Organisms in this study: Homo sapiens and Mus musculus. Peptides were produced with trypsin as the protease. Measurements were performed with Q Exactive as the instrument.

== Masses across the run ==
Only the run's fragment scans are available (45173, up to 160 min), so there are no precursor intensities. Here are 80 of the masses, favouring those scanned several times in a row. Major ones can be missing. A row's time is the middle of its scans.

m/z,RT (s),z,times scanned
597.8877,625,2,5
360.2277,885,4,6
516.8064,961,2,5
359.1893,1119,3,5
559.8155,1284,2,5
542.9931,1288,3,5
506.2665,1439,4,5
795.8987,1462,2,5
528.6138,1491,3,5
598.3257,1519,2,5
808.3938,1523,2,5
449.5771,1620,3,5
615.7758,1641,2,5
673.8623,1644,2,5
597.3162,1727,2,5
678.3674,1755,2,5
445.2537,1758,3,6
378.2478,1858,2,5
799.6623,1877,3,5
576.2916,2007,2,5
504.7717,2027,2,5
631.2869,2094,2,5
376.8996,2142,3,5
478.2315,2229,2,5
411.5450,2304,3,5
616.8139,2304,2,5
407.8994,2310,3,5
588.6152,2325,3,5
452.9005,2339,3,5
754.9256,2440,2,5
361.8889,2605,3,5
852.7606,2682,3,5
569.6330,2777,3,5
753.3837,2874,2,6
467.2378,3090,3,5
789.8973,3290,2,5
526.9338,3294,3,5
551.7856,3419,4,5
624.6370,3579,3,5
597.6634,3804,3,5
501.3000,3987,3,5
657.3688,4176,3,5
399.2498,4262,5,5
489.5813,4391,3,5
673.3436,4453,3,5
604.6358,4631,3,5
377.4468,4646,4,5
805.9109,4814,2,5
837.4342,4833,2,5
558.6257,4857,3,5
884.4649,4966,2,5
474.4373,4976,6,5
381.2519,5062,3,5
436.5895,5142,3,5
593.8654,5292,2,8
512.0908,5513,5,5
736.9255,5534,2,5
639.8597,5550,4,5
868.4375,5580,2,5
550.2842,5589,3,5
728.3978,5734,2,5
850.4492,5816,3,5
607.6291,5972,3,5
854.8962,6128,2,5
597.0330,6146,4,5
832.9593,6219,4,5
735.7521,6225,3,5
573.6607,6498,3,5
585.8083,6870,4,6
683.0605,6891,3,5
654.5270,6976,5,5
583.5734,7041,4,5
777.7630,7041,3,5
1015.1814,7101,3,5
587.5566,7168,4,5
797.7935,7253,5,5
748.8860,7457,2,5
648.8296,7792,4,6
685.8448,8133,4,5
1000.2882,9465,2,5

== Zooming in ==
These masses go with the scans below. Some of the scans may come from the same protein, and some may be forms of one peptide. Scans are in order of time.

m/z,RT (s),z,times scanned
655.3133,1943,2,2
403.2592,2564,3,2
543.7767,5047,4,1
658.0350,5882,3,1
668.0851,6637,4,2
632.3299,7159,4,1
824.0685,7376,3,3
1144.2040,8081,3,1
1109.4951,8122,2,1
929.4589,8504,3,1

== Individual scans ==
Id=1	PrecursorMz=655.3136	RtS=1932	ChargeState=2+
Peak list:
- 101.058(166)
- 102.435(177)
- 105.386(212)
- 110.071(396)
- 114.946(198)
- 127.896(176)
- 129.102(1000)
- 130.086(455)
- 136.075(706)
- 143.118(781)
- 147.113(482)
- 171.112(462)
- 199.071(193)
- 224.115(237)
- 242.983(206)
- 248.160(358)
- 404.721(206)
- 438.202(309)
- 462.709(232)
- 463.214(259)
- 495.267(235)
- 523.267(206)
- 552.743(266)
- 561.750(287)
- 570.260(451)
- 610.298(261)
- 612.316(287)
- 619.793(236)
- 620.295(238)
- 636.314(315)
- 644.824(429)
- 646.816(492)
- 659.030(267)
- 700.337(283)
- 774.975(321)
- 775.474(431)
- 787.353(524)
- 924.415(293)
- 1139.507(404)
Fragment matches: [(110.071, "imm H"), (129.102, "y1-H2O"), (130.086, "y1-NH3"), (136.075, "imm Y"), (143.118, "a2"), (147.113, "y1"), (171.112, "b2"), (248.160, "y2"), (438.202, "y4"), (462.709, "y8(2+)"), (463.214, "y8(2+) isotope"), (495.267, "a5"), (523.267, "b5"), (561.750, "y10-NH3(2+)"), (570.260, "y10(2+)"), (610.298, "b6"), (619.793, "y11(2+)"), (620.295, "y11(2+) isotope"), (700.337, "y6"), (787.353, "y7"), (924.415, "y8"), (1139.507, "y10")]
Candidate: AVTNHSVYCSTK
ID confidence: 99%
Other contenders: none found
Protein: L-xylulose reductase (DCXR, Q7Z4W1)

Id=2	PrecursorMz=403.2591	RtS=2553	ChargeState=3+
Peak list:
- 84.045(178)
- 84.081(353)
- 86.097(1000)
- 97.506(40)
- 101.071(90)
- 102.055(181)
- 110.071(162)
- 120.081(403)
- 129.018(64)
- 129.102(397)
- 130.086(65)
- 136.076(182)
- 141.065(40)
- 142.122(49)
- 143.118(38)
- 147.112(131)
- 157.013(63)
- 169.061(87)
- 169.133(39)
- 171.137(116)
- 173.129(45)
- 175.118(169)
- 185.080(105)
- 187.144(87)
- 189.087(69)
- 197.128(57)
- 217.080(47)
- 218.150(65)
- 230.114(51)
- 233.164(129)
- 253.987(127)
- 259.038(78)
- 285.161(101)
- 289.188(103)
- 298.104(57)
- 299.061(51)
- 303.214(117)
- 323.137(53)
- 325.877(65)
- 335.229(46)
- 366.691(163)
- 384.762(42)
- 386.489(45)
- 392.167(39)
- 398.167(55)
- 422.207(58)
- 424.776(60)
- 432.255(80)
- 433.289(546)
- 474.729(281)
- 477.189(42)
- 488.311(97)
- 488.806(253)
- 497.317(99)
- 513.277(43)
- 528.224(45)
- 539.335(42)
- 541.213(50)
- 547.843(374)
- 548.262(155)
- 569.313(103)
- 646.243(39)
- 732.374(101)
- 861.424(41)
Fragment matches: [(84.045, "imm Q-NH3"), (84.081, "imm K-NH3"), (86.097, "imm L/I"), (101.071, "imm Q"), (175.118, "y1"), (187.144, "a2"), (197.128, "b2-H2O"), (335.229, "y5(2+)"), (384.762, "y6(2+)"), (424.776, "y7-NH3(2+)"), (433.289, "y7(2+)"), (488.806, "y8-NH3(2+)"), (497.317, "y8(2+)"), (539.335, "y4-NH3"), (547.843, "y9(2+)")]
Candidate: ITQPVLKRPR
ID confidence: 99%
Other contenders: none found
Protein: Ribosome assembly protein METTL17, mitochondrial (METTL17, Q9H7H0)

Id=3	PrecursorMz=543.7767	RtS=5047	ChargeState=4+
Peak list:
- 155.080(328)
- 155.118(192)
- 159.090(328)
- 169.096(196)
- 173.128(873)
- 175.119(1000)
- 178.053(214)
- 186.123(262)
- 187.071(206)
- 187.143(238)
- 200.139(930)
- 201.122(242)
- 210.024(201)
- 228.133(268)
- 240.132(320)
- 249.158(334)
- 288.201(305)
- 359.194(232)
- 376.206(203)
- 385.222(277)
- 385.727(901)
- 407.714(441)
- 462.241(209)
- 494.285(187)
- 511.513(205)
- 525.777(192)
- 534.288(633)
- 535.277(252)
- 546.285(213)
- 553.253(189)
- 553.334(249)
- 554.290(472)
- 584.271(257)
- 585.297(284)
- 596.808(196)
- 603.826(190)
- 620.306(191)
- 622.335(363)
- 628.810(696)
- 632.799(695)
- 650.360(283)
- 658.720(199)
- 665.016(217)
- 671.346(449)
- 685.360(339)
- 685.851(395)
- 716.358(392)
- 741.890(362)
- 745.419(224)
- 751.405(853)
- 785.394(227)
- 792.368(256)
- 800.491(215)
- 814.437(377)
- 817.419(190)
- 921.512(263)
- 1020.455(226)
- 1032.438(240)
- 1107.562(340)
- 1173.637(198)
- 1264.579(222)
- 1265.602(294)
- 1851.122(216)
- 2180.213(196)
Fragment matches: [(155.080, "b2"), (175.119, "y1"), (288.201, "y2"), (546.285, "y4"), (584.271, "y9(2+)"), (632.799, "y10(2+)"), (745.419, "y6"), (817.419, "y14(2+)"), (1020.455, "y8"), (1264.579, "y10")]
Candidate: PGPATDAGKIPFC[Carbamidomethyl]DAKEEIR
ID confidence: 90%
Other contenders: none found
Protein: Stearoyl-CoA desaturase 5 (SCD5, Q86SK9)

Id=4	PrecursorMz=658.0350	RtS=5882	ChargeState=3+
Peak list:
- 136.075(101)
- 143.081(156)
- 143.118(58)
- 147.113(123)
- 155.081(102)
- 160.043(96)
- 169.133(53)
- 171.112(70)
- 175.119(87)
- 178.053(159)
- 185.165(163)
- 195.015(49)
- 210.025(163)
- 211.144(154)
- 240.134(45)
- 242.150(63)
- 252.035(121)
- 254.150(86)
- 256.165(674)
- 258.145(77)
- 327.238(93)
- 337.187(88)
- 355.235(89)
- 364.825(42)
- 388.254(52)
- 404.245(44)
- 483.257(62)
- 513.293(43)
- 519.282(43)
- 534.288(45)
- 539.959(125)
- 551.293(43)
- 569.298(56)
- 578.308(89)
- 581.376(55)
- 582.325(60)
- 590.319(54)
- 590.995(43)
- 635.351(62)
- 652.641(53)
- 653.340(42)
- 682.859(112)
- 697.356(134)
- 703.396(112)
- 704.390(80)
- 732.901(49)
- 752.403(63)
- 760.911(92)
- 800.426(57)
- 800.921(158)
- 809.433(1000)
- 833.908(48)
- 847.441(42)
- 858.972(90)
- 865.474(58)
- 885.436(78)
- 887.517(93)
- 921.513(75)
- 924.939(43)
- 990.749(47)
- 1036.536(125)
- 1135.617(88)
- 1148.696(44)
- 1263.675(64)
Fragment matches: [(143.081, "b2"), (147.113, "y1"), (155.081, "int. PG"), (242.150, "int. LQ"), (254.150, "int. VPG"), (256.165, "b3"), (258.145, "y2-NH3"), (327.238, "a4"), (355.235, "b4"), (388.254, "y3"), (404.245, "y7(2+)"), (483.257, "int. PGVTQ"), (582.325, "int. PGVTQV"), (682.859, "y12(2+)"), (752.403, "y14-NH3(2+)"), (760.911, "y14(2+)"), (800.426, "y15-H2O(2+)"), (800.921, "y15-NH3(2+)"), (809.433, "y15(2+)"), (858.972, "y16(2+)"), (921.513, "y8"), (1036.536, "y9"), (1135.617, "y10"), (1263.675, "y11")]
Candidate: AALVPGVTQVDNKSGFLQK
ID confidence: 99%
Other contenders: none found
Protein: Ribosome assembly protein METTL17, mitochondrial (METTL17, Q9H7H0)

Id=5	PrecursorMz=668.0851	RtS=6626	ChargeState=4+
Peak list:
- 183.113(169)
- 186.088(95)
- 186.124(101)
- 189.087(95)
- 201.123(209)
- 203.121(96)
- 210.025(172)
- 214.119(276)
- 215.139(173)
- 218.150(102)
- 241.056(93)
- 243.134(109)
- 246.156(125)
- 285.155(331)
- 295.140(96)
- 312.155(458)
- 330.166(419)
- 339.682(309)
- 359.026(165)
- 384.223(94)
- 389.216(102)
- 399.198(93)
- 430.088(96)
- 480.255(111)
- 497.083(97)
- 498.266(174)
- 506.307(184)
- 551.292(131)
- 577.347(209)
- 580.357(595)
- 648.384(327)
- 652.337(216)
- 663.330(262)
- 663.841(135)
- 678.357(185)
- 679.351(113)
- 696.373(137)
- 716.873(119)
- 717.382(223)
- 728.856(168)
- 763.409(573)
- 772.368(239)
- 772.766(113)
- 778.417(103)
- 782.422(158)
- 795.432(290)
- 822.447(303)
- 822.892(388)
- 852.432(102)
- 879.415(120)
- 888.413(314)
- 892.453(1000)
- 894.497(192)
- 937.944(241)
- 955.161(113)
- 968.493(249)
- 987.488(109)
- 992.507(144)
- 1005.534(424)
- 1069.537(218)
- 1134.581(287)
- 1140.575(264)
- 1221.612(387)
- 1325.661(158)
Fragment matches: [(186.088, "int. NA"), (186.124, "a2"), (189.087, "int. TS"), (201.123, "y2-NH3"), (214.119, "b2"), (218.150, "y2"), (285.155, "b3"), (339.682, "y6-NH3(2+)"), (384.223, "b4"), (399.198, "int. NAVN"), (480.255, "b5-H2O"), (498.266, "b5"), (580.357, "y5"), (663.330, "y12(2+)"), (678.357, "b7-H2O"), (679.351, "b7-NH3"), (696.373, "b7"), (728.856, "y13(2+)"), (772.368, "y14(2+)"), (778.417, "b8-NH3"), (782.422, "y7"), (795.432, "b8"), (822.892, "y15(2+)"), (879.415, "y16-H2O(2+)"), (888.413, "y16(2+)"), (894.497, "b9"), (937.944, "y17(2+)"), (968.493, "y8"), (987.488, "y18(2+)"), (1069.537, "y9"), (1140.575, "y10"), (1325.661, "y12")]
Candidate: VNAVNPTVVMTSMGQATWSDPHKAK
ID confidence: 99%
Other contenders: none found
Protein: L-xylulose reductase (DCXR, Q7Z4W1)

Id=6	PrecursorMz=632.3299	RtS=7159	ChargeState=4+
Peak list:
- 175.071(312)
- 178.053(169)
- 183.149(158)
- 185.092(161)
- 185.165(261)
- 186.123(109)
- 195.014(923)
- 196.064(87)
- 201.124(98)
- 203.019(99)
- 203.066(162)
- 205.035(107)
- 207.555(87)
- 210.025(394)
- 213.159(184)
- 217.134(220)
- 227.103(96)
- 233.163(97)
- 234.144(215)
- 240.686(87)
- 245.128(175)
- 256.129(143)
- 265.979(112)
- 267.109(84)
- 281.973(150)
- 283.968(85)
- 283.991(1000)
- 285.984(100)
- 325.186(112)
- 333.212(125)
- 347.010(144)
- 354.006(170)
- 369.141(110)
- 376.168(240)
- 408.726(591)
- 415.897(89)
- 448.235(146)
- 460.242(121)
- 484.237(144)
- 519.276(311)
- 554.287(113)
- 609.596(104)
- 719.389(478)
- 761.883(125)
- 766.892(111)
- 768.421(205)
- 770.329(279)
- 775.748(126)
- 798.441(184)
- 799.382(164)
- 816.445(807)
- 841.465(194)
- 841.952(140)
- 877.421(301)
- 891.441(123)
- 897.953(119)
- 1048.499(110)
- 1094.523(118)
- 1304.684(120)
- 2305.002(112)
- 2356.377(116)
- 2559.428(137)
Fragment matches: [(175.071, "a2"), (203.066, "b2"), (234.144, "y2"), (325.186, "int. PIN"), (333.212, "y3"), (376.168, "int. PFM"), (408.726, "y8(2+)"), (448.235, "y4"), (484.237, "int. PSLAD"), (519.276, "y5"), (719.389, "y7"), (770.329, "b7"), (798.441, "y8-H2O"), (799.382, "b14(2+)"), (816.445, "y8"), (1094.523, "b10"), (1304.684, "y12")]
Candidate: DSTTVHEPINKPFMLPSLADVSK
ID confidence: 99%
Other contenders: none found
Protein: Glutamyl-tRNA(Gln) amidotransferase subunit A, mitochondrial (QRSL1, Q9H0R6)

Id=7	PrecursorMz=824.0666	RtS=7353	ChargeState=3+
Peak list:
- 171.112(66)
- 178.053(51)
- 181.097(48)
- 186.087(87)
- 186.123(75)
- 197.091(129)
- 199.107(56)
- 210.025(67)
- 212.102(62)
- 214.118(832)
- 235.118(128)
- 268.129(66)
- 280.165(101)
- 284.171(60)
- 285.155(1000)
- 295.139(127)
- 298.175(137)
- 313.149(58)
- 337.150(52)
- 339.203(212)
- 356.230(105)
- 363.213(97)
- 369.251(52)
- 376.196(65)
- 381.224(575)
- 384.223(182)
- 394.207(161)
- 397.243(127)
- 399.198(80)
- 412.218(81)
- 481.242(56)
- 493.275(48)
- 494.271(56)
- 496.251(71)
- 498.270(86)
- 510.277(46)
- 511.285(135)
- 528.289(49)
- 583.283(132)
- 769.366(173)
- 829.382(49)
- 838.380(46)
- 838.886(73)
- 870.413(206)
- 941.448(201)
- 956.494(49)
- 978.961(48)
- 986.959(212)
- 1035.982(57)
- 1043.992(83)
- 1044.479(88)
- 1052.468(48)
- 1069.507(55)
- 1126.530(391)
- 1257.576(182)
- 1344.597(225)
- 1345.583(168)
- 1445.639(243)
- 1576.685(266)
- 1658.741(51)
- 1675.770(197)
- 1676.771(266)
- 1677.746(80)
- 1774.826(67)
Against scan 5, the neutral mass is about 199.13 Da lighter. Recurring here: that scan's b2, b3, b4 and b5. Moved by the same mass: that scan's y5 to 381.224 (y3 here), y7 to 583.283 (y5 here), y8 to 769.366 (y6 here), y9 to 870.413 (y7 here), y10 to 941.448 (y8 here).
Fragment matches: [(171.112, "int. AV"), (181.097, "int. PT-H2O"), (186.087, "int. NA"), (186.123, "a2"), (197.091, "b2-NH3"), (199.107, "int. PT"), (212.102, "int. NP"), (214.118, "b2"), (235.118, "int. PH"), (268.129, "b3-NH3"), (280.165, "int. PTV-H2O"), (284.171, "y2"), (285.155, "b3"), (295.139, "int. NPT-H2O"), (298.175, "int. PTV"), (313.149, "int. NPT"), (356.230, "a4"), (363.213, "y3-H2O"), (381.224, "y3"), (384.223, "b4"), (397.243, "int. PTVV"), (399.198, "int. NAVN"), (412.218, "int. VNPT"), (481.242, "b5-NH3"), (496.251, "y4"), (498.270, "b5"), (528.289, "int. PTVVM"), (583.283, "y5"), (769.366, "y6"), (829.382, "y15-H2O(2+)"), (838.380, "y15(2+)"), (838.886, "y15(2+) isotope"), (870.413, "y7"), (941.448, "y8"), (986.959, "y18(2+)"), (1043.992, "y19(2+)"), (1052.468, "y9-NH3"), (1069.507, "y9"), (1126.530, "y10"), (1257.576, "y11"), (1344.597, "y12"), (1445.639, "y13"), (1576.685, "y14"), (1658.741, "y15-NH3"), (1675.770, "y15"), (1676.771, "y15 isotope"), (1774.826, "y16")]
Candidate: VNAVNPTVVMTSMGQATWSDPHK
ID confidence: 99%
Other contenders: none found
Protein: L-xylulose reductase (DCXR, Q7Z4W1)

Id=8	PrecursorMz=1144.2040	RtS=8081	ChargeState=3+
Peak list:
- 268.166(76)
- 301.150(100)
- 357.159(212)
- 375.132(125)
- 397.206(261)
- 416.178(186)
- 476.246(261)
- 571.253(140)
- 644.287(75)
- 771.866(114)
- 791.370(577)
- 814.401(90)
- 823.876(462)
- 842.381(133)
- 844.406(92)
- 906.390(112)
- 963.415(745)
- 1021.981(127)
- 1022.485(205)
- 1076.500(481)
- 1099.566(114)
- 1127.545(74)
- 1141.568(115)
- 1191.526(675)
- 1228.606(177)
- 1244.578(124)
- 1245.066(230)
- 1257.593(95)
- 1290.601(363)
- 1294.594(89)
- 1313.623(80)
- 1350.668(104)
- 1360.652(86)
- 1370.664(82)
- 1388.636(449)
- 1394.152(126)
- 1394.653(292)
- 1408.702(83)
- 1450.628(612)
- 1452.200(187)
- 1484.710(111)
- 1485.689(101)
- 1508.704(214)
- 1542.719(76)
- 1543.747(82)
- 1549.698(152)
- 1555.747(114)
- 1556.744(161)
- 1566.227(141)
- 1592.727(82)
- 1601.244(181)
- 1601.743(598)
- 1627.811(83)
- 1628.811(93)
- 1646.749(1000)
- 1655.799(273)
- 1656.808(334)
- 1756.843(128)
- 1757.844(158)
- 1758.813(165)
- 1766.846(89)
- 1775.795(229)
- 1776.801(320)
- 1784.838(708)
Fragment matches: [(268.166, "int. PGI"), (301.150, "b3"), (357.159, "int. PVC[Carbamidomethyl]"), (375.132, "int. C[Carbamidomethyl]VD"), (397.206, "int. PGIE"), (416.178, "b4"), (476.246, "y4"), (571.253, "int. PVC[Carbamidomethyl]VD"), (644.287, "b6"), (771.866, "b14(2+)"), (791.370, "y6"), (823.876, "y14(2+)"), (844.406, "b8"), (906.390, "y7"), (963.415, "y8"), (1021.981, "y18(2+)"), (1022.485, "y18(2+) isotope"), (1076.500, "y9"), (1099.566, "b10"), (1191.526, "y10"), (1228.606, "b11"), (1244.578, "y21(2+)"), (1290.601, "y11"), (1360.652, "a12"), (1388.636, "b12"), (1394.152, "y24(2+)"), (1394.653, "y24(2+) isotope"), (1450.628, "y12"), (1485.689, "b13"), (1542.719, "b14"), (1549.698, "y13"), (1556.744, "y27-H2O(2+)"), (1592.727, "y28-NH3(2+)"), (1601.244, "y28(2+)"), (1601.743, "y28(2+) isotope"), (1627.811, "a15"), (1628.811, "a15 isotope"), (1646.749, "y14"), (1655.799, "b15"), (1656.808, "b15 isotope"), (1756.843, "a16"), (1757.844, "a16 isotope"), (1766.846, "b16-H2O"), (1775.795, "y15"), (1776.801, "y15 isotope"), (1784.838, "b16")]
Candidate: TQADLDSLVREC[Carbamidomethyl]PGIEPVC[Carbamidomethyl]VDLGDWEATER
ID confidence: 99%
Other contenders: none found
Protein: L-xylulose reductase (DCXR, Q7Z4W1)

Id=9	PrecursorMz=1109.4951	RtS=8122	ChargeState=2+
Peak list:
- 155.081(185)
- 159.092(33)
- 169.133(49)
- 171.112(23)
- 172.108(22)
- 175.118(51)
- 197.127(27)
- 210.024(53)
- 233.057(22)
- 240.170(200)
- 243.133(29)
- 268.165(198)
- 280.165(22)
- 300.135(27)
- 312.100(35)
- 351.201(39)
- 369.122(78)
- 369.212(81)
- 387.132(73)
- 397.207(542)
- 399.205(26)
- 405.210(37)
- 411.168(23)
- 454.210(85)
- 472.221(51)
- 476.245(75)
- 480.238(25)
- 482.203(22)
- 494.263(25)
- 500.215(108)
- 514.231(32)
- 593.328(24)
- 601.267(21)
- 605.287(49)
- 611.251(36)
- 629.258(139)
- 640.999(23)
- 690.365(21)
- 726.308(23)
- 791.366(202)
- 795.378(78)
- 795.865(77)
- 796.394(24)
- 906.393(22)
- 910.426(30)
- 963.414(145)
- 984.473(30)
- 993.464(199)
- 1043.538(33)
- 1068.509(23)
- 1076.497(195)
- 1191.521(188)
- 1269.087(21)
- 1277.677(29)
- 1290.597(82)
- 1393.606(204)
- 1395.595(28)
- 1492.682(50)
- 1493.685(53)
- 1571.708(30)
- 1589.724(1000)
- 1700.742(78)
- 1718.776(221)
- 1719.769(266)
Compared with scan 8, this peptide measures about 1212.61 Da lighter. Shared peaks include that scan's y4, y6, y7, y8, y9, y10 and y11.
Fragment matches: [(155.081, "int. PG"), (159.092, "imm W"), (169.133, "int. PV-CO"), (171.112, "int. GI"), (175.118, "y1"), (197.127, "int. PV"), (233.057, "b2"), (243.133, "int. IE"), (268.165, "int. PGI"), (300.135, "int. PVC"), (312.100, "b3-H2O"), (369.122, "b4-H2O"), (387.132, "b4"), (397.207, "int. PGIE"), (399.205, "int. PVCV"), (405.210, "y3"), (472.221, "a5"), (476.245, "y4"), (482.203, "b5-H2O"), (494.263, "int. PGIEP"), (500.215, "b5"), (514.231, "int. PVCVD"), (593.328, "int. PGIEPV"), (601.267, "a6"), (605.287, "y5"), (611.251, "b6-H2O"), (629.258, "b6"), (726.308, "b7"), (791.366, "y6"), (906.393, "y7"), (963.414, "y8"), (993.464, "y18(2+)"), (1076.497, "y9"), (1191.521, "y10"), (1290.597, "y11"), (1393.606, "y12"), (1492.682, "y13"), (1493.685, "y13 isotope"), (1571.708, "y14-H2O"), (1589.724, "y14"), (1700.742, "y15-H2O"), (1718.776, "y15"), (1719.769, "y15 isotope")]
Candidate: ECPGIEPVCVDLGDWEATER
ID confidence: 99%
Other contenders: none found
Protein: L-xylulose reductase (DCXR, Q7Z4W1)

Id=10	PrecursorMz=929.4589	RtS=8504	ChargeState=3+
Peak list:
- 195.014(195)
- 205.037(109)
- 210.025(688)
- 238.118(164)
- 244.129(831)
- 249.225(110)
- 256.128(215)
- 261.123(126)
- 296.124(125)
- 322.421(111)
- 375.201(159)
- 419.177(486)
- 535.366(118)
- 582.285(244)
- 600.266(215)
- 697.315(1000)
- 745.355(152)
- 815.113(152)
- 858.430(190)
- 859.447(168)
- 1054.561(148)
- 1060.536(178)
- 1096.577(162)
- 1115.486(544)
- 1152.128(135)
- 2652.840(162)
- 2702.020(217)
Fragment matches: [(256.128, "b3-H2O"), (419.177, "y4"), (582.285, "int. PPSTAQ"), (600.266, "int. PSTAQD"), (745.355, "b7"), (858.430, "b8"), (1054.561, "b10"), (1115.486, "y11")]
Candidate: VSSWGDLLPVLTPSAFPPSTAQDPSES as its M+1 isotope
ID confidence: 60%
Other contenders: none found
Protein: Ribosome assembly protein METTL17, mitochondrial (METTL17, Q9H7H0), if the peptide is right

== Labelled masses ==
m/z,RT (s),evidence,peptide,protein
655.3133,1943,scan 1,AVTNHSVYCSTK,DCXR
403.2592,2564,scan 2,ITQPVLKRPR,METTL17
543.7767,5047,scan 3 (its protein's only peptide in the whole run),PGPATDAGKIPFC[Carbamidomethyl]DAKEEIR,SCD5 (rests on one peptide)
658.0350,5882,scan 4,AALVPGVTQVDNKSGFLQK,METTL17
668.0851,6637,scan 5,VNAVNPTVVMTSMGQATWSDPHKAK,DCXR
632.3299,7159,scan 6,DSTTVHEPINKPFMLPSLADVSK,QRSL1
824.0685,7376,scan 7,VNAVNPTVVMTSMGQATWSDPHK,DCXR
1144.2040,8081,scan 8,TQADLDSLVREC[Carbamidomethyl]PGIEPVC[Carbamidomethyl]VDLGDWEATER,DCXR
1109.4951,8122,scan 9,ECPGIEPVCVDLGDWEATER,DCXR
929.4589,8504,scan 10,VSSWGDLLPVLTPSAFPPSTAQDPSES as its M+1 isotope (uncertain),"METTL17, if the peptide is right"

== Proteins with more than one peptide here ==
- Scans 1, 5, 7, 8 and 9: 5 peptides of L-xylulose reductase (DCXR, Q7Z4W1). These scans cover residues 40-69, 142-153 and 174-198 of its 244 residues.
- Scans 2 and 4: 2 peptides of Ribosome assembly protein METTL17, mitochondrial (METTL17, Q9H7H0). These scans cover residues 28-46 and 388-397 of its 456 residues. Scan 10 may belong here too.